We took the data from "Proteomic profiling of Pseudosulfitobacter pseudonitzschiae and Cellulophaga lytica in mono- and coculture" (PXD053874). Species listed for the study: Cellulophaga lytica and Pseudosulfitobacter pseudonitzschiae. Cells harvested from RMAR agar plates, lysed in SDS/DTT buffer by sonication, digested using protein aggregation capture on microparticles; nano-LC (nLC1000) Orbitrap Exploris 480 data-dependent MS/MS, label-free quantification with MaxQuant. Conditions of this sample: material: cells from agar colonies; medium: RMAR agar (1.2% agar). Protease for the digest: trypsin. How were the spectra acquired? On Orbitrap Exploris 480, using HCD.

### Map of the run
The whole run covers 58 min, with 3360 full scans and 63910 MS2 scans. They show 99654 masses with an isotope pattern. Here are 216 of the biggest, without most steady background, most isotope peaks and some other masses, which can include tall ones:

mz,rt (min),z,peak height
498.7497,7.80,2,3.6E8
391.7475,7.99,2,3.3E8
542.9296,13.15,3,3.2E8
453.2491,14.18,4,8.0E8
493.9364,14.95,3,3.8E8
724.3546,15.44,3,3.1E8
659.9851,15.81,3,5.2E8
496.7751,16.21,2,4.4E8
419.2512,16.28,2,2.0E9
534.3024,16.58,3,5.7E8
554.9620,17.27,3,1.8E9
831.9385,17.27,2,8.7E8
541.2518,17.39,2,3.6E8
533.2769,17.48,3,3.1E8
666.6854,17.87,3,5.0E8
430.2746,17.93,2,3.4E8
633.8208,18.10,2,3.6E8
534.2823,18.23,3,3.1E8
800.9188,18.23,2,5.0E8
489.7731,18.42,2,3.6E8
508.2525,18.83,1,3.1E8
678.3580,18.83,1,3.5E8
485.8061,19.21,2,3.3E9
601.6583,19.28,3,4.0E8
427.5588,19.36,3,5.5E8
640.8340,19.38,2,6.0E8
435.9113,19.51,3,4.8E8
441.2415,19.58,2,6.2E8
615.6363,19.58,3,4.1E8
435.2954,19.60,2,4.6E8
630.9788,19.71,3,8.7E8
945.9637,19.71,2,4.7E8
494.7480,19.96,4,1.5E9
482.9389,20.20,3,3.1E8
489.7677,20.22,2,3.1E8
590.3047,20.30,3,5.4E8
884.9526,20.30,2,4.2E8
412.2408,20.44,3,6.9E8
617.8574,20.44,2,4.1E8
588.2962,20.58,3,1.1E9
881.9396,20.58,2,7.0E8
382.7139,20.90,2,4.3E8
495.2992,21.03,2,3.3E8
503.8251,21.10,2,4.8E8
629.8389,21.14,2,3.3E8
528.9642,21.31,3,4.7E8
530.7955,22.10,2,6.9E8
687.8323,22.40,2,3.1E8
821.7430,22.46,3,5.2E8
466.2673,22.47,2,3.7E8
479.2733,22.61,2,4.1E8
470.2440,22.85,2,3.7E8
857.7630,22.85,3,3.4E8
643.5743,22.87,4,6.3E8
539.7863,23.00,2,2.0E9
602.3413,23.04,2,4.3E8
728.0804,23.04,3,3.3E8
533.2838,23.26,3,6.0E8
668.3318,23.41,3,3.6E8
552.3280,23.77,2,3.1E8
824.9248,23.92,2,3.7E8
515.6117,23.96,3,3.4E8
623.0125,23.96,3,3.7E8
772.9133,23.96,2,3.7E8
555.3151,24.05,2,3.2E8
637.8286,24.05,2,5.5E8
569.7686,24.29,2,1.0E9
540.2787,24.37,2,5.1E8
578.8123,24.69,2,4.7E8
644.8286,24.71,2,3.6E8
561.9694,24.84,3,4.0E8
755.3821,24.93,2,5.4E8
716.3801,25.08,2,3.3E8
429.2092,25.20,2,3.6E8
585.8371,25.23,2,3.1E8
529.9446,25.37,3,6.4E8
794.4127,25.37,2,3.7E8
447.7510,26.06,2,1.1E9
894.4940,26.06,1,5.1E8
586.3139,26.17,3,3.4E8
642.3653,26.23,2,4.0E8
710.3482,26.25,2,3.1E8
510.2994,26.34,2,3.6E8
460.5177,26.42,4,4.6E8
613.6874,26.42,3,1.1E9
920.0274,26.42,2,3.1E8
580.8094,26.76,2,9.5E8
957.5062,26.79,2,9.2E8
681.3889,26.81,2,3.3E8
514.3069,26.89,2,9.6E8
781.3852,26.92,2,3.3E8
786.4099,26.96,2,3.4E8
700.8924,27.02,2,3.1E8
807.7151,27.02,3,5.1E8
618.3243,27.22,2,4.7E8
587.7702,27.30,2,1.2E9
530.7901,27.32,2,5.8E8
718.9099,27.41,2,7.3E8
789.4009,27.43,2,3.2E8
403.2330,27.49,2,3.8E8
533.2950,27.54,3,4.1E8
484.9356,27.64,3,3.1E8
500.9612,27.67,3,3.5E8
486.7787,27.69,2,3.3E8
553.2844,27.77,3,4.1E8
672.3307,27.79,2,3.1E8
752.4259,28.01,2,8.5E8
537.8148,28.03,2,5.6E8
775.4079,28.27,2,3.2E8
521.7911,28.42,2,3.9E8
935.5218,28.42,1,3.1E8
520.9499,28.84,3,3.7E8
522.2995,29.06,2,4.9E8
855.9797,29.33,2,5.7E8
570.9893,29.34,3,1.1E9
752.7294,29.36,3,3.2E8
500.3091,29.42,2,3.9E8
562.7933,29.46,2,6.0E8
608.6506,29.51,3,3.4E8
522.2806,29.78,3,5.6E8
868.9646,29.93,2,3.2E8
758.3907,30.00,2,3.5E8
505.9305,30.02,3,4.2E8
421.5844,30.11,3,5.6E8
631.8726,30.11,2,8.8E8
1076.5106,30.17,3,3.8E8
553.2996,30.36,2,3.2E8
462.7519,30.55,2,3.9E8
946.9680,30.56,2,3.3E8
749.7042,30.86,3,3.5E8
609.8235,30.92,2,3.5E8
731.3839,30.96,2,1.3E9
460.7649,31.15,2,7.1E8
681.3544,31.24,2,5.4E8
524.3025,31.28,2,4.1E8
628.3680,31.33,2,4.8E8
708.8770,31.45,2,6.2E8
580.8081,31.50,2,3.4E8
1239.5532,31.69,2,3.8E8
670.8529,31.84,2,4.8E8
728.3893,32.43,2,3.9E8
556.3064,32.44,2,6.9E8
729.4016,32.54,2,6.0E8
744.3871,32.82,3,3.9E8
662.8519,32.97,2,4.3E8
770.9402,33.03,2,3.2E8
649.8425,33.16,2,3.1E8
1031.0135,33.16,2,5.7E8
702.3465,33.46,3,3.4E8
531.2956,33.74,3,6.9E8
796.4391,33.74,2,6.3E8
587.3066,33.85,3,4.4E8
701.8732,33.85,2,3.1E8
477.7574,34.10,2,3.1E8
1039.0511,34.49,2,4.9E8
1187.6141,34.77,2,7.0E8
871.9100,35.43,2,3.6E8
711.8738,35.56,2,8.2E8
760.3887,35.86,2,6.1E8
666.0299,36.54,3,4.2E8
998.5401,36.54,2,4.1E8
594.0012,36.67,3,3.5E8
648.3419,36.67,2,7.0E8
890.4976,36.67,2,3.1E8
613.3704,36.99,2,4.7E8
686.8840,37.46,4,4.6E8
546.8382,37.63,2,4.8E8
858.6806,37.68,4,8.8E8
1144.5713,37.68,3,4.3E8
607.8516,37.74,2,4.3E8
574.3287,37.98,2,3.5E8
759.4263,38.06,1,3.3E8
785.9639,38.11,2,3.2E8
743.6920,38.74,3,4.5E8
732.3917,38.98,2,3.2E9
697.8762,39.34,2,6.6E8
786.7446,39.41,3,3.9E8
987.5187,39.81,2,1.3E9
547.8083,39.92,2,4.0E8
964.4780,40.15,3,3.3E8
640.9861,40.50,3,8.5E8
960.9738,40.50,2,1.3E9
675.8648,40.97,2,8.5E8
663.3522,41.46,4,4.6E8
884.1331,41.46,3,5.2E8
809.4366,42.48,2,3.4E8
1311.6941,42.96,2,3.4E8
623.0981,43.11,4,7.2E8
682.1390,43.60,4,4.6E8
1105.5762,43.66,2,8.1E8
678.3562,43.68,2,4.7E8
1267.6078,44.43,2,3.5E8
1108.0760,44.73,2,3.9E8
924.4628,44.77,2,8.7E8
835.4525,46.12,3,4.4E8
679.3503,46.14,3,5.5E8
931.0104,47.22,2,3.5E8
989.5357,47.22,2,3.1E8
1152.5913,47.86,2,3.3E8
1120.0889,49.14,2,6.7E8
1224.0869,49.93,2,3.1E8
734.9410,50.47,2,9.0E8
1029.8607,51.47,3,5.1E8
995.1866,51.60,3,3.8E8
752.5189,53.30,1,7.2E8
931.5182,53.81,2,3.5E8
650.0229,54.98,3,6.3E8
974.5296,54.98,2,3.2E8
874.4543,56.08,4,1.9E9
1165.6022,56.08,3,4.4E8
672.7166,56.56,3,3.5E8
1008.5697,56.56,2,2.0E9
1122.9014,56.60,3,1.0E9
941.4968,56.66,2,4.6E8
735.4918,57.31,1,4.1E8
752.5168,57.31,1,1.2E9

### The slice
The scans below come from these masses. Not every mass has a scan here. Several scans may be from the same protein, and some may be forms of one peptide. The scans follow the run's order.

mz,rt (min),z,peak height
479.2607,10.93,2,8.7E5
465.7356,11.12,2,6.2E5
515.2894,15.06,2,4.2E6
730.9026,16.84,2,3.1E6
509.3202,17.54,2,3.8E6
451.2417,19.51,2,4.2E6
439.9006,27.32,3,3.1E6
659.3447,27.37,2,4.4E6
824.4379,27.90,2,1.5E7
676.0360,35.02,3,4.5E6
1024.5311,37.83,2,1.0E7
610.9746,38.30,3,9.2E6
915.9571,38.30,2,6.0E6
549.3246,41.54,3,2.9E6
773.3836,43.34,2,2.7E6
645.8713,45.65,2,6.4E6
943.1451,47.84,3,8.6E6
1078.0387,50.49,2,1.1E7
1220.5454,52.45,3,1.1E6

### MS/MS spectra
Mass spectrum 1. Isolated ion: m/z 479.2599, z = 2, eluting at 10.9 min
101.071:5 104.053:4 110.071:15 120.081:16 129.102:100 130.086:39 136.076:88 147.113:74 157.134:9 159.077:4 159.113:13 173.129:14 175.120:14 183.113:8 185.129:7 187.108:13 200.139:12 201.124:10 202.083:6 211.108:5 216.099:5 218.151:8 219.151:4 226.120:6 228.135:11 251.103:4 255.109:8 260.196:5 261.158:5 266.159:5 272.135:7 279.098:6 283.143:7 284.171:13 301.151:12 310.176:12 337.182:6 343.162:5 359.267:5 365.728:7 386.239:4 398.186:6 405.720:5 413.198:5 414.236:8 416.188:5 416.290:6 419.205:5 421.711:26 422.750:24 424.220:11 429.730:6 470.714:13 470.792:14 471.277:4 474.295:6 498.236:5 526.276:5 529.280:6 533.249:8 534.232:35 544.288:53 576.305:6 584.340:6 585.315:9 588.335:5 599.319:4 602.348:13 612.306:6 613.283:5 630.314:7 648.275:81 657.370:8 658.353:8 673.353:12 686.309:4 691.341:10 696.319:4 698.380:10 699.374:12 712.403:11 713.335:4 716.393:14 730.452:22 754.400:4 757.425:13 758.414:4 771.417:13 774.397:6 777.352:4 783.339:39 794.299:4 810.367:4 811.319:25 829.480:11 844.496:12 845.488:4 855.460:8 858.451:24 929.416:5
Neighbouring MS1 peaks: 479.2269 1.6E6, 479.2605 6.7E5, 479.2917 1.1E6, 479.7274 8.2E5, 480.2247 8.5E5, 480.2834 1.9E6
Rank 1: VSNIPYHK (0.90)
Protein: Putative cysteine ligase BshC (bshC, F0RH24)
Assigned peaks: imm. H = 110.071; y1-H2O+ = 129.102; y1-NH3+ = 130.086; imm. Y = 136.076; y1+ = 147.113; a2+ = 159.113; b2+ = 187.108; b3-H2O+ = 283.143; y2+ = 284.171; b3+ = 301.151; a4+ = 386.239; int(PYH) = 398.186; b4+ = 414.236; y7++ = 429.730; y4-H2O+ = 526.276; y4+ = 544.288; y5+ = 657.370; y6+ = 771.417; y7+ = 858.451
Likely interfering peptide: LNKQDVLK/2 at m/z 479.29, with b2+ = 228.135; y2+ = 260.196; y3+ = 359.267; y4+ = 474.295; b5+ = 599.319; y5+ = 602.348; b6+ = 698.380; y6+ = 730.452

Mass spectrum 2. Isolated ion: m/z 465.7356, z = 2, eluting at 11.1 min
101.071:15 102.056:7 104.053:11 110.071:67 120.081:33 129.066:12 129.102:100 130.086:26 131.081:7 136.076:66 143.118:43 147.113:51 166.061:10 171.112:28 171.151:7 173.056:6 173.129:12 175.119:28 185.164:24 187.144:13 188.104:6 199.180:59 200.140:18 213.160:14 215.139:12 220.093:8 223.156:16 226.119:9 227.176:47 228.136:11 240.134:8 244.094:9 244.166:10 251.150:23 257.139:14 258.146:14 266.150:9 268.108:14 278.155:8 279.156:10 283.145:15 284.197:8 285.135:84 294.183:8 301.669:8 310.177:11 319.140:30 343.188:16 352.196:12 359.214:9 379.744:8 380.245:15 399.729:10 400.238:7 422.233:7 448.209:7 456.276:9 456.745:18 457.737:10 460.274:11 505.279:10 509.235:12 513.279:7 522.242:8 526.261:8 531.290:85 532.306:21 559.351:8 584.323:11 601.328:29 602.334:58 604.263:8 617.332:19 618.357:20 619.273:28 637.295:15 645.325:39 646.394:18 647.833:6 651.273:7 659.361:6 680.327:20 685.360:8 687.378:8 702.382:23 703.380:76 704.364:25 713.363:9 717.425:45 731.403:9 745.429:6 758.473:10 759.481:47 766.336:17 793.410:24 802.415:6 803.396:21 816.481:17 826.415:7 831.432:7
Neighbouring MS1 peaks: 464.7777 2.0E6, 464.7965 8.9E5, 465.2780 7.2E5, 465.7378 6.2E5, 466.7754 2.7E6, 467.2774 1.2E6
Rank 1: HLEEQFK (0.90)
Protein: Putative cysteine ligase BshC (bshC, F0RH24)
Assigned peaks: imm. Q = 101.071; imm. E = 102.056; imm. H = 110.071; imm. F = 120.081; y1-H2O+ = 129.102; y1-NH3+ = 130.086; y1+ = 147.113; a2+ = 223.156; b2+ = 251.150; y2+ = 294.183; a3+ = 352.196; b4+ = 509.235; b5+ = 637.295; y5+ = 680.327; y6+ = 793.410

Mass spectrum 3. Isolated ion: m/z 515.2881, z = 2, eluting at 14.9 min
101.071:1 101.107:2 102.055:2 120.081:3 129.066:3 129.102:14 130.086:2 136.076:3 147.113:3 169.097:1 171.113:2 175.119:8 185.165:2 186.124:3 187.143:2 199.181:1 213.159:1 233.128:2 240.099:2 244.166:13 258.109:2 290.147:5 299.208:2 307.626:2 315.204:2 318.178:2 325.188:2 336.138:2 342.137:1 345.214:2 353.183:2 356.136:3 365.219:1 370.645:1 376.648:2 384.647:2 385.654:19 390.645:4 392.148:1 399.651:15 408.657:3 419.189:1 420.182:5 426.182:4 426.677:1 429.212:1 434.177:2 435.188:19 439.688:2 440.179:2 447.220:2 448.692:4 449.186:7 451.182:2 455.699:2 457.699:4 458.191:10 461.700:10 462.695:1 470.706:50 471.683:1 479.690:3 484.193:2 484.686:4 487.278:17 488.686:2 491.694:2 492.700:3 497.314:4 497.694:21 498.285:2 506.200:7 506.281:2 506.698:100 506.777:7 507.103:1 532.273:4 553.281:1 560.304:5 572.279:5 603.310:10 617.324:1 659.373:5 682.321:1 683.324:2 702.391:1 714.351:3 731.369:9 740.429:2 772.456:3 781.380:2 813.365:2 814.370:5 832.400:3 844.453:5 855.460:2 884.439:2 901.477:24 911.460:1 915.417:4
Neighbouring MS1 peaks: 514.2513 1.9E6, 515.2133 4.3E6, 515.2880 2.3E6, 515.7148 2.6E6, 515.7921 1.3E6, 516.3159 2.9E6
Rank 1: KGLQALEDR (0.99)
Protein: Putative cysteine ligase BshC (bshC, F0RH24)
Assigned peaks: imm. Q = 101.071; a1+ = 101.107; imm. E = 102.055; b2-NH3+ = 169.097; y1+ = 175.119; b2+ = 186.124; y2+ = 290.147; b3+ = 299.208; y3+ = 419.189; prec-H2O++ = 506.281; prec-NH3++ = 506.777; y4+ = 532.273; y5+ = 603.310; y6+ = 731.369; b7+ = 740.429; y7+ = 844.453; b8+ = 855.460; y8+ = 901.477

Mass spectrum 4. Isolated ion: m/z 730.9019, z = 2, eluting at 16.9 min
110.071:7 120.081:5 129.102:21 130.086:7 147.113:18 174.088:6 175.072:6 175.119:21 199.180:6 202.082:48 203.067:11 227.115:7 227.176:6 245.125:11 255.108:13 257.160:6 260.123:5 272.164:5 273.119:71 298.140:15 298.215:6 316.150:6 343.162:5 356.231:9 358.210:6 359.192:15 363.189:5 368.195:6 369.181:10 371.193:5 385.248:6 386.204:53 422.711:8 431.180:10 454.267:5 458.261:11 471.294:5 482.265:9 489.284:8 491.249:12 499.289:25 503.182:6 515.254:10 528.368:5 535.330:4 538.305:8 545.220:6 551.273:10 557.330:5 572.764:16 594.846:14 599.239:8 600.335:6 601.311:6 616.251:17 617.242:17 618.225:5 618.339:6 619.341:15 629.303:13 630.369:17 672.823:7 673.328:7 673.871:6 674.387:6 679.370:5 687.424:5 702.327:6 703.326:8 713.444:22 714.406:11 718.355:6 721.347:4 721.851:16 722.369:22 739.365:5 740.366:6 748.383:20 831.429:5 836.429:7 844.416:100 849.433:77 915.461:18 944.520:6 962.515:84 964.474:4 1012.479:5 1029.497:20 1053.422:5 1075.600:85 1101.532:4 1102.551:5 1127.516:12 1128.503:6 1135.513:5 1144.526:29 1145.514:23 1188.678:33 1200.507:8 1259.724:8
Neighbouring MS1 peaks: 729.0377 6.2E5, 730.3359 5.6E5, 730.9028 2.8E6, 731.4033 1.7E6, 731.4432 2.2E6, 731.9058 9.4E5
Rank 1: NSALLITEKQSEK (0.99)
Protein: Putative cysteine ligase BshC (bshC, F0RH24)
Assigned peaks: y1-H2O+ = 129.102; y1-NH3+ = 130.086; y1+ = 147.113; a2+ = 174.088; int(LL-CO) = 199.180; b2+ = 202.082; int(LL) = 227.176; a3+ = 245.125; b3-H2O+ = 255.108; int(KQ) = 257.160; b3+ = 273.119; int(ALL) = 298.215; a4+ = 358.210; int(TEK) = 359.192; y3+ = 363.189; b4-H2O+ = 368.195; b4-NH3+ = 369.181; b4+ = 386.204; a5+ = 471.294; b5-NH3+ = 482.265; y4+ = 491.249; b5+ = 499.289; y9++ = 538.305; y10++ = 594.846; y5+ = 619.341; y11++ = 630.369; y6+ = 748.383; y7-H2O+ = 831.429; y7+ = 849.433; y8+ = 962.515; y9+ = 1075.600; y10+ = 1188.678; y11+ = 1259.724

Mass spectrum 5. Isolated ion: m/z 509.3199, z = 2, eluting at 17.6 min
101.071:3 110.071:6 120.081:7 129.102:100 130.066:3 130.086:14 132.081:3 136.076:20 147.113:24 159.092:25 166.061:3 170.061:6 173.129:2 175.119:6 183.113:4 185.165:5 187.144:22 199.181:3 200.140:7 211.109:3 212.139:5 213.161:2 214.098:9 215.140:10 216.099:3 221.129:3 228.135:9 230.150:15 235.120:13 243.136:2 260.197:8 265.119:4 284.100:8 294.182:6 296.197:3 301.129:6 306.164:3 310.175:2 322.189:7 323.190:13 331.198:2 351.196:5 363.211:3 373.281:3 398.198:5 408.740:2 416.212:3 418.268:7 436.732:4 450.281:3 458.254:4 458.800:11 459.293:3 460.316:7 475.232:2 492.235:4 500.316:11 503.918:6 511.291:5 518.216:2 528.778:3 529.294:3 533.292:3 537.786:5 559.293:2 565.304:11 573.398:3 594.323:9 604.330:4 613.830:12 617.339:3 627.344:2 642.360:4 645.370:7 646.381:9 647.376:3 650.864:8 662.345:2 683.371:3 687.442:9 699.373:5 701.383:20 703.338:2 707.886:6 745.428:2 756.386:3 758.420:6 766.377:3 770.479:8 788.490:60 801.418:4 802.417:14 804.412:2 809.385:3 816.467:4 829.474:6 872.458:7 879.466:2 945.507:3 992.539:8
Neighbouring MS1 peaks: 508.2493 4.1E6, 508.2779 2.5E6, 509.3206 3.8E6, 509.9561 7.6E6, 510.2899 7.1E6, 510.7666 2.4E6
Rank 1: TKTNISLLK (0.99)
Protein: Putative cysteine ligase BshC (bshC, F0RH24)
Assigned peaks: y1-H2O+ = 129.102; y1-NH3+ = 130.086; y1+ = 147.113; b2-H2O+ = 212.139; b2+ = 230.150; y2+ = 260.197; b3+ = 331.198; y3+ = 373.281; int(TNIS) = 416.212; y8-NH3++ = 450.281; y8++ = 458.800; y4+ = 460.316; prec-H2O++ = 500.316; y5+ = 573.398; b6-H2O+ = 627.344; y6+ = 687.442; y7-H2O+ = 770.479; y7+ = 788.490

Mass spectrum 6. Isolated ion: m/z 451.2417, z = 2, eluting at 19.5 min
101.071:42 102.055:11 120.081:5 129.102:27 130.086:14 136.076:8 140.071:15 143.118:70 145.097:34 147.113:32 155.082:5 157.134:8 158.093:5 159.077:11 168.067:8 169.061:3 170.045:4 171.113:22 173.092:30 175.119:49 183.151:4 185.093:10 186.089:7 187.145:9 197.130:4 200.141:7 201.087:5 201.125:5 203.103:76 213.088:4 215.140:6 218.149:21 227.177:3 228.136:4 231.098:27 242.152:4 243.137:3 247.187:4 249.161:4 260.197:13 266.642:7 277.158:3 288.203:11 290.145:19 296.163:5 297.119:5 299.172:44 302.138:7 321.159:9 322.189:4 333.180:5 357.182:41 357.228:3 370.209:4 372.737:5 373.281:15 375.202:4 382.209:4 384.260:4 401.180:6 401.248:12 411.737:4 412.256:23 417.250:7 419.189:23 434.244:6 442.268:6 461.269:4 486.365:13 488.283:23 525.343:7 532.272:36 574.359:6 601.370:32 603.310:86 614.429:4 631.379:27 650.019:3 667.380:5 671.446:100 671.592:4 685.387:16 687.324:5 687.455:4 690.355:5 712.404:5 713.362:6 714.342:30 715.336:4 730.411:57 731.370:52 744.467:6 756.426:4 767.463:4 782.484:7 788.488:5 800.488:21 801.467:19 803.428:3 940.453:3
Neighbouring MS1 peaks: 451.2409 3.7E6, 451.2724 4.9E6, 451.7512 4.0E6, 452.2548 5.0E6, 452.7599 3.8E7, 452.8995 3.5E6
Relative to scan 3, the neutral mass is about 128.09 Da lighter. Shared peaks include scan 3's y1+, y2+, y3+, y4+, y5+ and y6+. Moved by the same mass: scan 3's b3+ to 171.113 (b2+ here).
Rank 1: GLQALEDR (0.99)
Protein: Putative cysteine ligase BshC (bshC, F0RH24)
Assigned peaks: imm. Q = 101.071; imm. E = 102.055; a2+ = 143.118; y1-NH3+ = 158.093; b2+ = 171.113; y1+ = 175.119; y4++ = 266.642; y2+ = 290.145; b3+ = 299.172; y6-H2O++ = 357.182; b4+ = 370.209; y3-H2O+ = 401.180; y3+ = 419.189; y4+ = 532.272; y5+ = 603.310; y6-H2O+ = 713.362; y6-NH3+ = 714.342; y6+ = 731.370
Likely interfering peptide: TEGQILIK/2 at m/z 451.27, with y1+ = 147.113; b2+ = 231.098; y2+ = 260.197; y3+ = 373.281; y4+ = 486.365; y6+ = 671.446; y7+ = 800.488

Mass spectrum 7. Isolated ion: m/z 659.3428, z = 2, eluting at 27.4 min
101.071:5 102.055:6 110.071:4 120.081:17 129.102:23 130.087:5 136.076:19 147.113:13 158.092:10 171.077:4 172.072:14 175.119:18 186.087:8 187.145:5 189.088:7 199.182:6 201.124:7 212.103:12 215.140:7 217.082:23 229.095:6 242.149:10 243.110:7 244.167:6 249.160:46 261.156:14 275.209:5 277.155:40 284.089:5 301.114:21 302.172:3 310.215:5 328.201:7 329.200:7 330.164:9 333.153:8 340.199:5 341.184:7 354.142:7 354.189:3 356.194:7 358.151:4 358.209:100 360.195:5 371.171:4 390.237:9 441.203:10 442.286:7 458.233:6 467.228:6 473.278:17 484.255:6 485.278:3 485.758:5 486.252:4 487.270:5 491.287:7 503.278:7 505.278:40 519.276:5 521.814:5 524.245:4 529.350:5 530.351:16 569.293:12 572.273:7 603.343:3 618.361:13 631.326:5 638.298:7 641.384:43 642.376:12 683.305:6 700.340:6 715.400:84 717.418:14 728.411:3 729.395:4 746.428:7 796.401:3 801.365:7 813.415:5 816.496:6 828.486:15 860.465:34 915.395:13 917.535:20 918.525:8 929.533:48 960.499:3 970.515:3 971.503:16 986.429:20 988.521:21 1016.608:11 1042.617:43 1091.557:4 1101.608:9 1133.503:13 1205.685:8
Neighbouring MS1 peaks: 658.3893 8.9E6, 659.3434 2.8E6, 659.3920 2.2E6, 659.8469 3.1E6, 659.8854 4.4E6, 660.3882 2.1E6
Rank 1: TDIQNQLFPNK (0.99)
Protein: Putative cysteine ligase BshC (bshC, F0RH24)
Assigned peaks: imm. Q = 101.071; imm. F = 120.081; y1-H2O+ = 129.102; y1-NH3+ = 130.087; y1+ = 147.113; a2+ = 189.088; b2+ = 217.082; y2+ = 261.156; a3+ = 302.172; b3+ = 330.164; y3-H2O+ = 340.199; y3-NH3+ = 341.184; int(IQN) = 356.194; y3+ = 358.209; int(QNQ) = 371.171; b4-NH3+ = 441.203; int(IQNQ) = 484.255; y8-NH3++ = 486.252; y4-H2O+ = 487.270; y4+ = 505.278; b5+ = 572.273; y5+ = 618.361; b6-NH3+ = 683.305; y6-NH3+ = 729.395; y6+ = 746.428; b7+ = 813.415; y7+ = 860.465; y8-NH3+ = 971.503; y8+ = 988.521; y9+ = 1101.608

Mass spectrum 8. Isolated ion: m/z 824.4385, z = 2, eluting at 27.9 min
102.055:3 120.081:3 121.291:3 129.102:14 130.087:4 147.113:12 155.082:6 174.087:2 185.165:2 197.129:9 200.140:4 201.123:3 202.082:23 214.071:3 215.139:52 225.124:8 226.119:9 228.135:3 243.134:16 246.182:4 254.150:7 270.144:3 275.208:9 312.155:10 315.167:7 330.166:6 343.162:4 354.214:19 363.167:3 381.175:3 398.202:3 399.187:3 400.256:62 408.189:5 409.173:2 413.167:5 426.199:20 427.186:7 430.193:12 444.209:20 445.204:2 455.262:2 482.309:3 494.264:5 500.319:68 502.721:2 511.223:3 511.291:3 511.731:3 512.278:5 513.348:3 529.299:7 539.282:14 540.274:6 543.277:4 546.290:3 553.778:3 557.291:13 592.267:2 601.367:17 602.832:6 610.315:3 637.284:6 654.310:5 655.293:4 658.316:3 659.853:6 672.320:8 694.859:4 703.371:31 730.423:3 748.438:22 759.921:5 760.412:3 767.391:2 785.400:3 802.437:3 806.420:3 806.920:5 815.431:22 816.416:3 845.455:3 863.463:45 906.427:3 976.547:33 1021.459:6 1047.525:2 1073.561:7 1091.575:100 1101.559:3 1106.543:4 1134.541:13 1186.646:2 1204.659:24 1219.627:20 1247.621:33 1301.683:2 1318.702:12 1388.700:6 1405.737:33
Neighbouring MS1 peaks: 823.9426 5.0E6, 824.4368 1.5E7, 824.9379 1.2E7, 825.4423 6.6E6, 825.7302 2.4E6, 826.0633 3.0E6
Rank 1: EISNIDIDFTPQKK (0.99)
Protein: Putative cysteine ligase BshC (bshC, F0RH24)
Assigned peaks: a1+ = 102.055; imm. F = 120.081; y1-H2O+ = 129.102; y1-NH3+ = 130.087; y1+ = 147.113; int(SN-CO) = 174.087; int(NI-CO) = 200.140; int(IS) = 201.123; int(SN) = 202.082; a2+ = 215.139; b2-H2O+ = 225.124; int(PQ) = 226.119; int(NI) = 228.135; b2+ = 243.134; y2+ = 275.208; b3-H2O+ = 312.155; int(ISN) = 315.167; b3+ = 330.166; int(NID) = 343.162; int(PQK) = 354.214; b4-H2O+ = 426.199; b4-NH3+ = 427.186; int(SNID) = 430.193; b4+ = 444.209; int(TPQK) = 455.262; y4-H2O+ = 482.309; y4+ = 500.319; a5+ = 529.299; b5-H2O+ = 539.282; y9++ = 546.290; b5+ = 557.291; y5+ = 601.367; y10++ = 602.832; b6-H2O+ = 654.310; b6-NH3+ = 655.293; y11++ = 659.853; b6+ = 672.320; y12-NH3++ = 694.859; y12++ = 703.371; y6-H2O+ = 730.423; y6+ = 748.438; b7-H2O+ = 767.391; b7+ = 785.400; prec-H2O++ = 815.431; y7-H2O+ = 845.455; y7+ = 863.463; y8+ = 976.547; y9-H2O+ = 1073.561; y9+ = 1091.575; y10-H2O+ = 1186.646; y10+ = 1204.659; y11-NH3+ = 1301.683; y11+ = 1318.702; y12-NH3+ = 1388.700; y12+ = 1405.737

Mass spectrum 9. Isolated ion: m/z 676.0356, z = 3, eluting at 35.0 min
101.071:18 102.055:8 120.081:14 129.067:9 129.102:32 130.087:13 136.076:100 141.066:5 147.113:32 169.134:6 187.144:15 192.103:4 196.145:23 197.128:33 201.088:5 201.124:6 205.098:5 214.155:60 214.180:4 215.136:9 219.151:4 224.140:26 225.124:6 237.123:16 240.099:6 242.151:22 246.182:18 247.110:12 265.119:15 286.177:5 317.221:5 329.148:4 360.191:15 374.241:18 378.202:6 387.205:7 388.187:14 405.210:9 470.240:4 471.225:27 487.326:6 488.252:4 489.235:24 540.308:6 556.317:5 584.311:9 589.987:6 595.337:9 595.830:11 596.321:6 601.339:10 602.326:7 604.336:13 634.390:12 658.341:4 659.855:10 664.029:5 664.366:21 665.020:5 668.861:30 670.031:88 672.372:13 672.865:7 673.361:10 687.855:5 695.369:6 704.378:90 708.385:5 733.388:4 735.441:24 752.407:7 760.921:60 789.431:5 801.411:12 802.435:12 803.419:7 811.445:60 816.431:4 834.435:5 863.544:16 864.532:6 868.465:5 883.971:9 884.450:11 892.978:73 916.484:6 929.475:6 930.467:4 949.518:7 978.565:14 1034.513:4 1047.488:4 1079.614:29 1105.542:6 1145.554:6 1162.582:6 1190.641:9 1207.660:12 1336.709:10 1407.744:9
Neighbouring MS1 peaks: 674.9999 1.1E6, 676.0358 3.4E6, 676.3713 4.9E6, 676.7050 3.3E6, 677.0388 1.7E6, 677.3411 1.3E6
Rank 1: QLYTLAEQTDKTFLGAVK (0.99)
Protein: Putative cysteine ligase BshC (bshC, F0RH24)
Assigned peaks: a1+ = 101.071; imm. E = 102.055; imm. F = 120.081; int(GA) = 129.067; y1-H2O+ = 129.102; y1-NH3+ = 130.087; imm. Y = 136.076; y1+ = 147.113; int(AE) = 201.088; a2+ = 214.155; b2-H2O+ = 224.140; b2-NH3+ = 225.124; int(YT-CO) = 237.123; b2+ = 242.151; y2+ = 246.182; int(YT-H2O) = 247.110; int(YT) = 265.119; int(TLA) = 286.177; y3+ = 317.221; int(AEQ) = 329.148; int(LYT-H2O) = 360.191; y4+ = 374.241; int(LYT) = 378.202; b3-H2O+ = 387.205; b3-NH3+ = 388.187; b3+ = 405.210; y5+ = 487.326; b4-H2O+ = 488.252; b4-NH3+ = 489.235; y10++ = 540.308; y11-H2O++ = 595.337; y11-NH3++ = 595.830; b5-H2O+ = 601.339; b5-NH3+ = 602.326; y11++ = 604.336; y6+ = 634.390; y12-H2O++ = 659.855; y12++ = 668.861; prec-H2O+++ = 670.031; b6-H2O+ = 672.372; b6-NH3+ = 673.361; b12-H2O++ = 687.855; y13-H2O++ = 695.369; y13++ = 704.378; y7+ = 735.441; y14-NH3++ = 752.407; y14++ = 760.921; b7-H2O+ = 801.411; y15-H2O++ = 802.435; y15++ = 811.445; y8+ = 863.544; y16-H2O++ = 883.971; y16-NH3++ = 884.450; y16++ = 892.978; b8-H2O+ = 929.475; b8-NH3+ = 930.467; y17++ = 949.518; y9+ = 978.565; y10+ = 1079.614; b10-H2O+ = 1145.554; y11-NH3+ = 1190.641; y11+ = 1207.660; y12+ = 1336.709; y13+ = 1407.744

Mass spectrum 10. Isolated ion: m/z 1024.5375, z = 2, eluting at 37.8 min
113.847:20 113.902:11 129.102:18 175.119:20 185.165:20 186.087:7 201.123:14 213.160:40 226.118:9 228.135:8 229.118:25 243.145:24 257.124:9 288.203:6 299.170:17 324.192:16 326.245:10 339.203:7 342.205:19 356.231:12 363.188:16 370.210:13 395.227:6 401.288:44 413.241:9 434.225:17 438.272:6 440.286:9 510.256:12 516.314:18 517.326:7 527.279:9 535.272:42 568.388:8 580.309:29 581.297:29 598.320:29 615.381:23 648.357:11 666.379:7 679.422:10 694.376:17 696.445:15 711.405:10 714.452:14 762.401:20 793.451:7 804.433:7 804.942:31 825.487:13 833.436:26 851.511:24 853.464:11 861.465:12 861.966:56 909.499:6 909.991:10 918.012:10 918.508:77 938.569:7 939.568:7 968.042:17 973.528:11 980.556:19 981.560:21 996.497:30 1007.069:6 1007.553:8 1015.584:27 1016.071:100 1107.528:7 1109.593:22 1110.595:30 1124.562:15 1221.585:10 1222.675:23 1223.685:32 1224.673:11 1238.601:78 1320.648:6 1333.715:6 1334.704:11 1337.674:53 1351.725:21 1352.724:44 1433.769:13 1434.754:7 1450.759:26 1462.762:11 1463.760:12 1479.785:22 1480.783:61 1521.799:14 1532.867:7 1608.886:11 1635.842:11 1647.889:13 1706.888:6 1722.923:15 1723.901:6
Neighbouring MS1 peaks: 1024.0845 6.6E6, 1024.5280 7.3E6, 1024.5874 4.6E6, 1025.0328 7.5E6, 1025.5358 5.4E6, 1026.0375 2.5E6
Rank 1: EVLANALVNQYANITASEK (0.99)
Protein: Putative cysteine ligase BshC (bshC, F0RH24)
Assigned peaks: y1-H2O+ = 129.102; a2+ = 201.123; b2+ = 229.118; int(ANA) = 257.124; int(LAN) = 299.170; b3-H2O+ = 324.192; b3+ = 342.205; y3+ = 363.188; int(LANA) = 370.210; b4-H2O+ = 395.227; b4+ = 413.241; y4+ = 434.225; b5-NH3+ = 510.256; b5+ = 527.279; y5+ = 535.272; b6-H2O+ = 580.309; b6-NH3+ = 581.297; b6+ = 598.320; y6+ = 648.357; b7-NH3+ = 694.376; b7+ = 711.405; y7+ = 762.401; b8-NH3+ = 793.451; y8+ = 833.436; y9+ = 996.497; y10-NH3+ = 1107.528; y10+ = 1124.562; y11-NH3+ = 1221.585; y11+ = 1238.601; y12-NH3+ = 1320.648; y12+ = 1337.674; y13+ = 1450.759; y14+ = 1521.799; y15+ = 1635.842; y16+ = 1706.888
Likely interfering peptide: IVINKQELEEHVVDLLR/2 at m/z 1024.09, with y1+ = 175.119; b2+ = 213.160; y2+ = 288.203; b3+ = 326.245; y3+ = 401.288; b4+ = 440.286; y4+ = 516.314; y5+ = 615.381; b6+ = 696.445; y6+ = 714.452; b7+ = 825.487; y7+ = 851.511; b8+ = 938.569; y8+ = 980.556; y9+ = 1109.593; y10+ = 1222.675; b11+ = 1333.715; y11+ = 1351.725; y12+ = 1479.785

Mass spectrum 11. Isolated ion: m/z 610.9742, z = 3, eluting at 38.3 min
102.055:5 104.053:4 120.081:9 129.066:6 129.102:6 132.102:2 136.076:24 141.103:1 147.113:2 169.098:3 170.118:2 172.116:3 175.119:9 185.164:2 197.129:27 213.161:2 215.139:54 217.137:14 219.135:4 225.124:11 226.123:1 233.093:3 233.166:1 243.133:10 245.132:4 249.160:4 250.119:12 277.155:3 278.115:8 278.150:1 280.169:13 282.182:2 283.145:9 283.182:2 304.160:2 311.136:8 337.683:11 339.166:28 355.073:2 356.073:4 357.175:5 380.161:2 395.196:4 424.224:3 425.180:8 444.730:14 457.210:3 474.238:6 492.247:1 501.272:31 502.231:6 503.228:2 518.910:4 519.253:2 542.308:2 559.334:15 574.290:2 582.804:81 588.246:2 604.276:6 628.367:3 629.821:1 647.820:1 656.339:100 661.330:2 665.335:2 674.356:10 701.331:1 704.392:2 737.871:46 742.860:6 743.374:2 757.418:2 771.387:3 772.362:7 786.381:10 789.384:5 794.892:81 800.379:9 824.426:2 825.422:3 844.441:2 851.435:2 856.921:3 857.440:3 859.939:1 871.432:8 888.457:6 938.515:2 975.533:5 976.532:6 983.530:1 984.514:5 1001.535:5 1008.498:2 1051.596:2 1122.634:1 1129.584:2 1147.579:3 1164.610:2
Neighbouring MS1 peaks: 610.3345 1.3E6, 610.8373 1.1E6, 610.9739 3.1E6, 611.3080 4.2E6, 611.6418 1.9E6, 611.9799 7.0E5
Rank 1: EINYFYLVDDVRER (0.99)
Protein: Putative cysteine ligase BshC (bshC, F0RH24)
Assigned peaks: a1+ = 102.055; imm. F = 120.081; imm. Y = 136.076; y1+ = 175.119; int(LV-CO) = 185.164; int(LV) = 213.161; a2+ = 215.139; b2-H2O+ = 225.124; b2+ = 243.133; int(YL-CO) = 249.160; int(NY-CO) = 250.119; int(YL) = 277.155; int(NY) = 278.115; y4++ = 280.169; int(YF-CO) = 283.145; y2+ = 304.160; int(YF) = 311.136; y5++ = 337.683; b3-H2O+ = 339.166; b3+ = 357.175; y6++ = 395.196; int(FYL) = 424.224; int(NYF) = 425.180; y7++ = 444.730; y11+++ = 492.247; y8++ = 501.272; b4-H2O+ = 502.231; y4-NH3+ = 542.308; y4+ = 559.334; y9-NH3++ = 574.290; y9++ = 582.804; int(NYFY) = 588.246; y10-NH3++ = 647.820; y10++ = 656.339; y5+ = 674.356; y11++ = 737.871; y6-NH3+ = 772.362; y12-NH3++ = 786.381; y6+ = 789.384; y12++ = 794.892; y13++ = 851.435; y7-NH3+ = 871.432; y7+ = 888.457; y8-H2O+ = 983.530; y8-NH3+ = 984.514; y8+ = 1001.535; y9-NH3+ = 1147.579; y9+ = 1164.610

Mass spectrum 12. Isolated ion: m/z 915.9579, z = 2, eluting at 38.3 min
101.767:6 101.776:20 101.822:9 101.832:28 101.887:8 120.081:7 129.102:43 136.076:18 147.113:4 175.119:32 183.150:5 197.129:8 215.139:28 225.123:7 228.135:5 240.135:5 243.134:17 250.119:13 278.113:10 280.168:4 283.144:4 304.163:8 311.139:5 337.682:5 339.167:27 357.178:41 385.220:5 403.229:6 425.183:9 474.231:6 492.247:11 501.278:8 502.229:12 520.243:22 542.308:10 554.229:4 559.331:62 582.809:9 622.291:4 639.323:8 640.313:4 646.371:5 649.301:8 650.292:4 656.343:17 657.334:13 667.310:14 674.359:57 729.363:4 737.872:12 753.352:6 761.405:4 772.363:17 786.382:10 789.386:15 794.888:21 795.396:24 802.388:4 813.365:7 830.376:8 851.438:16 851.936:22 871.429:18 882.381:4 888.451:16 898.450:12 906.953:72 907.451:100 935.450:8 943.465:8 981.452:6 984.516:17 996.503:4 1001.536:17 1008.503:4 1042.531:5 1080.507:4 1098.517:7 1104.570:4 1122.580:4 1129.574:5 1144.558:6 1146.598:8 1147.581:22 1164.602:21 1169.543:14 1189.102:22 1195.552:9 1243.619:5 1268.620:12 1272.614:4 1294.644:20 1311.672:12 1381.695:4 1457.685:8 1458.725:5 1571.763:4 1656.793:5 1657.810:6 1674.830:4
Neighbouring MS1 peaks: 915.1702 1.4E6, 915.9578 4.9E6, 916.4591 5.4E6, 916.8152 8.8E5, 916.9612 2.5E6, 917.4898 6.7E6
The same neutral mass as scan 11, at another charge and at about the same time. The peaks in common include that scan's y8+, y8++, y9+, y9++, y10++, y11++, y12++ and y13++.
Rank 1: EINYFYLVDDVRER (0.99)
Protein: Putative cysteine ligase BshC (bshC, F0RH24)
Assigned peaks: imm. F = 120.081; imm. Y = 136.076; y1+ = 175.119; a2+ = 215.139; b2-H2O+ = 225.123; int(IN) = 228.135; b2+ = 243.134; int(NY-CO) = 250.119; int(NY) = 278.113; int(YF-CO) = 283.144; y2+ = 304.163; int(YF) = 311.139; b3-H2O+ = 339.167; b3+ = 357.178; int(VRE) = 385.220; int(NYF) = 425.183; a4+ = 492.247; y8++ = 501.278; b4-H2O+ = 502.229; b4+ = 520.243; y4-NH3+ = 542.308; y4+ = 559.331; y9++ = 582.809; b5-H2O+ = 649.301; y10++ = 656.343; y5-NH3+ = 657.334; b5+ = 667.310; y5+ = 674.359; y11-NH3++ = 729.363; y11++ = 737.872; y6-NH3+ = 772.363; y12-NH3++ = 786.382; y6+ = 789.386; y12++ = 794.888; y12++ isotope = 795.396; b6+ = 830.376; y13++ = 851.438; y13++ isotope = 851.936; y7-NH3+ = 871.429; y7+ = 888.451; prec-H2O++ = 906.953; prec-NH3++ = 907.451; b7+ = 943.465; y8-NH3+ = 984.516; y8+ = 1001.536; b8+ = 1042.531; y9-H2O+ = 1146.598; y9-NH3+ = 1147.581; y9+ = 1164.602; y10-NH3+ = 1294.644; y10+ = 1311.672; y12-NH3+ = 1571.763; b13+ = 1656.793

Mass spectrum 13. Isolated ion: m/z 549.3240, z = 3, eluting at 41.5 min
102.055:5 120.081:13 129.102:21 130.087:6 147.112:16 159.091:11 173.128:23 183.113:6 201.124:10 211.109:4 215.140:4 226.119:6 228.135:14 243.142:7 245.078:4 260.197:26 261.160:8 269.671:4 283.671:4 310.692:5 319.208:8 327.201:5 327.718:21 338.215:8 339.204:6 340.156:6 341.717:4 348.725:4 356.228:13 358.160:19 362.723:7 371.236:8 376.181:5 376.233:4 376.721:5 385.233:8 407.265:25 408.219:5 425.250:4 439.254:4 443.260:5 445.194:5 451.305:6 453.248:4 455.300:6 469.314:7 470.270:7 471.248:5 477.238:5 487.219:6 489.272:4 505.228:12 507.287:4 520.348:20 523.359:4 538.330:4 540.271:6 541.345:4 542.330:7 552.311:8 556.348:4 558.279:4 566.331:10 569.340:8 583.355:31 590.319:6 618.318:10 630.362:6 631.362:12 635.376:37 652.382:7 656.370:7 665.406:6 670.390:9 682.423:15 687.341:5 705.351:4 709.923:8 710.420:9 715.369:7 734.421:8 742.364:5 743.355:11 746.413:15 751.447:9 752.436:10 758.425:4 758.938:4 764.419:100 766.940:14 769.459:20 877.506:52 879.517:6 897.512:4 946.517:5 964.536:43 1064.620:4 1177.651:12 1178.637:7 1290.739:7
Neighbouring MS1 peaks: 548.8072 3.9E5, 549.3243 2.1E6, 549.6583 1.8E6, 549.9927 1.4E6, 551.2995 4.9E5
Rank 1: LNKLNVSIEDLFLK (0.99)
Protein: Putative cysteine ligase BshC (bshC, F0RH24)
Assigned peaks: imm. E = 102.055; imm. F = 120.081; y1-H2O+ = 129.102; y1-NH3+ = 130.087; y1+ = 147.112; int(SI-CO) = 173.128; int(SI-H2O) = 183.113; int(SI) = 201.124; b2-NH3+ = 211.109; b2+ = 228.135; int(ED) = 245.078; y2+ = 260.197; int(LF) = 261.160; b5-NH3++ = 283.671; int(LNV) = 327.201; b3-H2O+ = 338.215; b3-NH3+ = 339.204; b6++ = 341.717; b3+ = 356.228; int(IED) = 358.160; b7-H2O++ = 376.233; b7-NH3++ = 376.721; b7++ = 385.233; y3+ = 407.265; y7++ = 439.254; int(SIED) = 445.194; b4-H2O+ = 451.305; int(KLNV) = 455.300; b4+ = 469.314; int(NKLN) = 470.270; int(IEDL) = 471.248; int(DLFL) = 489.272; int(EDLF) = 505.228; y4+ = 520.348; b5-NH3+ = 566.331; b5+ = 583.355; y5+ = 635.376; b6-NH3+ = 665.406; b6+ = 682.423; y12++ = 709.923; y12++ isotope = 710.420; y6-H2O+ = 746.413; b7-H2O+ = 751.447; b7-NH3+ = 752.436; y13-NH3++ = 758.425; y6+ = 764.419; y13++ = 766.940; b7+ = 769.459; y7+ = 877.506; y8-H2O+ = 946.517; y8+ = 964.536; y10+ = 1177.651; y11+ = 1290.739

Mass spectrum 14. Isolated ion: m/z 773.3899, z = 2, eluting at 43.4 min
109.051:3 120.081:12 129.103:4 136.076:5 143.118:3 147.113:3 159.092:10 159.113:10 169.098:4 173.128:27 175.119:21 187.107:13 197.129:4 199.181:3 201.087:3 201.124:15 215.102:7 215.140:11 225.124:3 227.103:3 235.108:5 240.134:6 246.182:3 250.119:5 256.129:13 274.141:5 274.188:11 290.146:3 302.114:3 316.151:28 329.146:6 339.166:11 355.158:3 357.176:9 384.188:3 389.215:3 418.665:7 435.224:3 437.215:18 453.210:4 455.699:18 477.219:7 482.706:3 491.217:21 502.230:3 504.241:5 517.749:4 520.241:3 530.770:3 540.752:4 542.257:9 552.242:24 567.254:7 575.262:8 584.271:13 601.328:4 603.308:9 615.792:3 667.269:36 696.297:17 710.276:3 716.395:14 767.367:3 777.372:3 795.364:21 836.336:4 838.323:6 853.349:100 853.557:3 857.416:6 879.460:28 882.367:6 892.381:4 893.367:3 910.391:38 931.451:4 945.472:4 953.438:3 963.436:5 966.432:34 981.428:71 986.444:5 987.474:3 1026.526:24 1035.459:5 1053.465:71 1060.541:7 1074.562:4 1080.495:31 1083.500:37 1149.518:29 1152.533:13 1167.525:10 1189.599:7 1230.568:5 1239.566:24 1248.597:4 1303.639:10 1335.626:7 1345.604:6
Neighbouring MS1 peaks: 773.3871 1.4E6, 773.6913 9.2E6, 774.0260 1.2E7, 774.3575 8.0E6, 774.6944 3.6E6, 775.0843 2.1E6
Against scan 11, the neutral mass is about 285.14 Da lighter. The peaks in common include scan 11's b3+ and y1+. Moved by the same mass: that scan's y5+ to 389.215 (y3+ here), y6+ to 504.241 (y4+ here), y7+ to 603.308 (y5+ here), y8+ to 716.395 (y6+ here), y9+ to 879.460 (y7+ here).
Rank 1: EINYFYLVDDVR (0.90)
Protein: Putative cysteine ligase BshC (bshC, F0RH24)
Assigned peaks: imm. F = 120.081; imm. Y = 136.076; y1+ = 175.119; a2+ = 215.140; b2-H2O+ = 225.124; y2+ = 274.188; b3-H2O+ = 339.166; b3+ = 357.176; y3+ = 389.215; b4-H2O+ = 502.230; y4+ = 504.241; b4+ = 520.241; y5+ = 603.308; y6+ = 716.395; y7+ = 879.460; y8+ = 1026.526; y9+ = 1189.599; y10+ = 1303.639

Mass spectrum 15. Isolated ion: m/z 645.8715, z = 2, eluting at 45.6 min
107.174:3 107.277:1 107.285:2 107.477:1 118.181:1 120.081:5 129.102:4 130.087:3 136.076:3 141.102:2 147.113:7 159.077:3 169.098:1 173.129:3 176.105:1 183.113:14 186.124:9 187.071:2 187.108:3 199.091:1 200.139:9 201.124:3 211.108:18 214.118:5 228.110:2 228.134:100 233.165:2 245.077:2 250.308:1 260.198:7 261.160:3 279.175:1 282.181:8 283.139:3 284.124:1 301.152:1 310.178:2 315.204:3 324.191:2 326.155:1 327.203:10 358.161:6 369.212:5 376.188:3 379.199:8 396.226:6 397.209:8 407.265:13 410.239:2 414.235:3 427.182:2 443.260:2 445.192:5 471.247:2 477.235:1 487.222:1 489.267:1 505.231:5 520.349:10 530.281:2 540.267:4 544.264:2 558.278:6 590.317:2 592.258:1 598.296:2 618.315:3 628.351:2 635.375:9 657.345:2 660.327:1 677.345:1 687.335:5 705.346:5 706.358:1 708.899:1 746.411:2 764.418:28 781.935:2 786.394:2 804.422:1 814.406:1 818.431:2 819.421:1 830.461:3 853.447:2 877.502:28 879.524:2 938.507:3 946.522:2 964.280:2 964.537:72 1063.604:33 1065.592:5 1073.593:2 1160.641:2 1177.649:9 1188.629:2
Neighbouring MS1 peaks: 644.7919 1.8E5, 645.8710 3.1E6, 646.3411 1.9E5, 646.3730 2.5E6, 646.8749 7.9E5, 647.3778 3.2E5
Against scan 13, this peptide measures about 355.22 Da lighter. The peaks in common include that scan's y2+, y3+, y4+, y5+, y6+, y7+, y8+ and y10+. Moved by the same mass: that scan's b6+ to 327.203 (b3+ here), b7+ to 414.235 (b4+ here).
Rank 1: LNVSIEDLFLK (0.99)
Protein: Putative cysteine ligase BshC (bshC, F0RH24)
Assigned peaks: imm. F = 120.081; y1-H2O+ = 129.102; y1-NH3+ = 130.087; y1+ = 147.113; int(VS-H2O) = 169.098; int(SI-CO) = 173.129; int(SI-H2O) = 183.113; int(NV-CO) = 186.124; int(VS) = 187.108; a2+ = 200.139; int(SI) = 201.124; b2-NH3+ = 211.108; int(NV) = 214.118; b2+ = 228.134; int(LF-CO) = 233.165; int(ED) = 245.077; y2+ = 260.198; int(LF) = 261.160; int(NVS-H2O) = 283.139; int(NVS) = 301.152; b3-NH3+ = 310.178; b3+ = 327.203; int(IED) = 358.161; int(DLF) = 376.188; b4-H2O+ = 396.226; b4-NH3+ = 397.209; y3+ = 407.265; b4+ = 414.235; int(SIED) = 445.192; int(IEDL) = 471.247; int(EDLF) = 505.231; y4+ = 520.349; y5+ = 635.375; y6-H2O+ = 746.411; y6+ = 764.418; y7+ = 877.502; y8-H2O+ = 946.522; y8+ = 964.537; y9+ = 1063.604; y10+ = 1177.649

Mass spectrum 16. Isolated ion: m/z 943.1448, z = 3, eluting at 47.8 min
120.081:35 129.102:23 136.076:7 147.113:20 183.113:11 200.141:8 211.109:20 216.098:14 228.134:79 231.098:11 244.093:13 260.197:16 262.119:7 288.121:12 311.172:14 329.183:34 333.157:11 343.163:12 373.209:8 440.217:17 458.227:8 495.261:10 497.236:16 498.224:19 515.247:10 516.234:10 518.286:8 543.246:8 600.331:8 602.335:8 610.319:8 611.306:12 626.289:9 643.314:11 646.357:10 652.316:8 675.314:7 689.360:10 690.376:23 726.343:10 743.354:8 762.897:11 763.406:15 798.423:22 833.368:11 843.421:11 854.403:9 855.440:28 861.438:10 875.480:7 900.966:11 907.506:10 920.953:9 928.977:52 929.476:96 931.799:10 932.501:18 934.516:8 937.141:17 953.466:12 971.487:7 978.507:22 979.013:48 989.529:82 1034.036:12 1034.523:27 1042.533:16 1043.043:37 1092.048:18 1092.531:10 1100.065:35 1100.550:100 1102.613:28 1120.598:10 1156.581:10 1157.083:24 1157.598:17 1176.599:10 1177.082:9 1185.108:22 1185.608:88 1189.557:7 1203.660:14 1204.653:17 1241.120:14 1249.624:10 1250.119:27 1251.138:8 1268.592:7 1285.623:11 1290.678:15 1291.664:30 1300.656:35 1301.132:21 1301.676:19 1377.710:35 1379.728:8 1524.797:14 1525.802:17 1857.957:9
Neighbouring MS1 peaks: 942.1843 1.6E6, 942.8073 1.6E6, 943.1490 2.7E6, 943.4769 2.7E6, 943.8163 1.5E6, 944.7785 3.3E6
Rank 1: LNTEGLDQVFNAFSSTIGGGKTAEELK with an M+1 precursor (0.50); LNTEGLDQ[Deamidated]VFNAFSSTIGGGKTAEELK (0.45)
Protein: Putative cysteine ligase BshC (bshC, F0RH24)
Assigned peaks, taking the likeliest candidate: imm. F = 120.081; y1-H2O+ = 129.102; y1+ = 147.113; a2+ = 200.141; b2-NH3+ = 211.109; int(NT) = 216.098; b2+ = 228.134; int(TE) = 231.098; int(DQ) = 244.093; y2+ = 260.197; int(FN) = 262.119; int(TEG) = 288.121; b3-H2O+ = 311.172; b3+ = 329.183; int(FNA) = 333.157; int(DQV) = 343.163; b4-H2O+ = 440.217; b4+ = 458.227; y10++ = 495.261; b5-H2O+ = 497.236; b5-NH3+ = 498.224; b5+ = 515.247; y4+ = 518.286; y12++ = 602.335; b6-H2O+ = 610.319; b6-NH3+ = 611.306; y14++ = 689.360; y6+ = 690.376; b7-NH3+ = 726.343; b7+ = 743.354; y15++ = 762.897; y16++ = 798.423; b8-NH3+ = 854.403; y17++ = 855.440; y8+ = 875.480; y18++ = 928.977; y18++ isotope = 929.476; y9+ = 932.501; prec-NH3+++ = 937.141; b9-NH3+ = 953.466; y19++ = 978.507; y19++ isotope = 979.013; y10+ = 989.529; y20-NH3++ = 1034.036; y20++ = 1042.533; y20++ isotope = 1043.043; y21++ = 1100.065; y11+ = 1102.613; y22++ = 1156.581; y22++ isotope = 1157.083; y23-NH3++ = 1176.599; y23++ = 1185.108; y23++ isotope = 1185.608; y12+ = 1203.660; y12+ isotope = 1204.653; y24-NH3++ = 1241.120; y24++ = 1249.624; y24++ isotope = 1250.119; b12-NH3+ = 1285.623; y13+ = 1290.678; y14+ = 1377.710; y15+ = 1524.797; y15+ isotope = 1525.802

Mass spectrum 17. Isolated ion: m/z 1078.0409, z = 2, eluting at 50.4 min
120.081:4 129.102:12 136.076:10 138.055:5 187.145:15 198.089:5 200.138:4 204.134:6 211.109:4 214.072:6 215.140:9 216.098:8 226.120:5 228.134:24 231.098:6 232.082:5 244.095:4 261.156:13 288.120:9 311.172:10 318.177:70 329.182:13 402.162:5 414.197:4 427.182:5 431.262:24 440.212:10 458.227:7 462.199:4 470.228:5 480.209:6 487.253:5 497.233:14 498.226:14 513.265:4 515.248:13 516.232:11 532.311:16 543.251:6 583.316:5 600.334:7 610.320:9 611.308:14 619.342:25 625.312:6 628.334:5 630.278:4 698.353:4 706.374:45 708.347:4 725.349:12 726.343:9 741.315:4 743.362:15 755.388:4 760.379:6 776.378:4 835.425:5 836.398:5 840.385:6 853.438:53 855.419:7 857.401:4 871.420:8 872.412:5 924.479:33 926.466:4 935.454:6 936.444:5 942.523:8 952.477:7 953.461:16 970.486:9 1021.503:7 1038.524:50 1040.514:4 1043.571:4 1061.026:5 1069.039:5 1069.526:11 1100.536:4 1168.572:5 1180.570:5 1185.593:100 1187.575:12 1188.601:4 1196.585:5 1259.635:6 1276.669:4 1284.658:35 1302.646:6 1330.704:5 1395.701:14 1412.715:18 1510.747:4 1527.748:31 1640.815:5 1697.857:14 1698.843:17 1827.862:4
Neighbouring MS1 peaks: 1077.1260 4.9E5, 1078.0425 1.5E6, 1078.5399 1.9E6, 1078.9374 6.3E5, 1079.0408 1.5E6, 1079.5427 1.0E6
Rank 1: LNTEGLDQVFNAFSSTIGGGK (0.99)
Protein: Putative cysteine ligase BshC (bshC, F0RH24)
Assigned peaks: imm. F = 120.081; y1-H2O+ = 129.102; int(TI-CO) = 187.145; int(NT-H2O) = 198.089; a2+ = 200.138; y2+ = 204.134; b2-NH3+ = 211.109; int(TI) = 215.140; int(NT) = 216.098; b2+ = 228.134; int(TE) = 231.098; int(DQ) = 244.095; y3+ = 261.156; int(TEG) = 288.120; b3-H2O+ = 311.172; y4+ = 318.177; b3+ = 329.182; int(NTEG) = 402.162; int(GLDQ) = 414.197; y5+ = 431.262; b4-H2O+ = 440.212; b4+ = 458.227; a5+ = 487.253; b5-H2O+ = 497.233; b5-NH3+ = 498.226; b5+ = 515.248; y6+ = 532.311; a6+ = 600.334; b6-H2O+ = 610.320; b6-NH3+ = 611.308; y7+ = 619.342; b6+ = 628.334; y14-NH3++ = 698.353; y8+ = 706.374; b7-H2O+ = 725.349; b7+ = 743.362; y9-H2O+ = 835.425; y9+ = 853.438; b8+ = 871.420; y10+ = 924.479; b9-H2O+ = 952.477; b9-NH3+ = 953.461; b9+ = 970.486; y20++ = 1021.503; y11+ = 1038.524; prec-H2O++ = 1069.039; prec-NH3++ = 1069.526; b10-NH3+ = 1100.536; y12-NH3+ = 1168.572; y12+ = 1185.593; y13+ = 1284.658; b12+ = 1302.646; y14-NH3+ = 1395.701; y14+ = 1412.715; y15+ = 1527.748; y16+ = 1640.815; y17+ = 1697.857

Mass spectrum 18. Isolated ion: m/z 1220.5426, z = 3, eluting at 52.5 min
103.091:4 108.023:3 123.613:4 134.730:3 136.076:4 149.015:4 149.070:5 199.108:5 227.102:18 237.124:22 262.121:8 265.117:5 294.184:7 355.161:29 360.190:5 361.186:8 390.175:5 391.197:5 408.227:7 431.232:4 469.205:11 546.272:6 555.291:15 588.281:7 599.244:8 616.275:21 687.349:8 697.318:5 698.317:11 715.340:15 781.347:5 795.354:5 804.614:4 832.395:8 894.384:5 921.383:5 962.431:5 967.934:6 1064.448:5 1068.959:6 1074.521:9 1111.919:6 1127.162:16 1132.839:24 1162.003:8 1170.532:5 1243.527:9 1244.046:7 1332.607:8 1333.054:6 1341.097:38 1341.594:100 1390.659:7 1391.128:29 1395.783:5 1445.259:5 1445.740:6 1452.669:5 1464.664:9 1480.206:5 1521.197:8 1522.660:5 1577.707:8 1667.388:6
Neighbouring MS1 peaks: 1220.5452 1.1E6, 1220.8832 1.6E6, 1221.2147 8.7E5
Rank 1: TYPEQNFVPVYWMATEDHDFDEINYFNFK (0.90)
Protein: Putative cysteine ligase BshC (bshC, F0RH24)
Assigned peaks: imm. Y = 136.076; a2+ = 237.124; b2+ = 265.117; y2+ = 294.184; int(PEQ) = 355.161; int(PVY) = 360.190; int(NFV) = 361.186; int(QNF) = 390.175; y3-NH3+ = 391.197; y3+ = 408.227; int(PEQN) = 469.205; int(PVYW) = 546.272; y4+ = 555.291; int(PEQNF) = 616.275; int(PEQNFV) = 715.340; y6+ = 832.395; b8-NH3+ = 962.431; y8+ = 1074.521; y21++ = 1341.097; y21++ isotope = 1341.594; y24++ = 1521.197

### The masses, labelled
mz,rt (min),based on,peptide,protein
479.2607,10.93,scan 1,VSNIPYHK,bshC
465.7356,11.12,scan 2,HLEEQFK,bshC
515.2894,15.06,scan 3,KGLQALEDR,bshC
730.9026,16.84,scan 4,NSALLITEKQSEK,bshC
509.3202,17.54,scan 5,TKTNISLLK,bshC
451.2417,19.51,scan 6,GLQALEDR,bshC
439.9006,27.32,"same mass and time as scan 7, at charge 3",TDIQNQLFPNK,bshC
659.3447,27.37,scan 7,TDIQNQLFPNK,bshC
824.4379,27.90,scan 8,EISNIDIDFTPQKK,bshC
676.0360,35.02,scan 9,QLYTLAEQTDKTFLGAVK,bshC
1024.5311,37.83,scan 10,EVLANALVNQYANITASEK,bshC
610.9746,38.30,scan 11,EINYFYLVDDVRER,bshC
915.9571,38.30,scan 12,EINYFYLVDDVRER,bshC
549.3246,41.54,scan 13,LNKLNVSIEDLFLK,bshC
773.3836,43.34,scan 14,EINYFYLVDDVR,bshC
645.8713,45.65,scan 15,LNVSIEDLFLK,bshC
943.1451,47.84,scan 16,LNTEGLDQVFNAFSSTIGGGKTAEELK with an M+1 precursor (uncertain),bshC
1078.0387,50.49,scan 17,LNTEGLDQVFNAFSSTIGGGK,bshC
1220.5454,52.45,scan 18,TYPEQNFVPVYWMATEDHDFDEINYFNFK,bshC

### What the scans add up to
- Scans 1, 2, 3, 4, 5, 6, 7, 8, 9, 10, 11, 12, 13, 14, 15, 16, 17 and 18: 17 peptides of Putative cysteine ligase BshC (bshC, F0RH24). These scans cover residues 3-10, 58-85, 124-152, 169-195, 278-291, 375-401, 412-450, 458-466 and 483-493 of its 533 residues.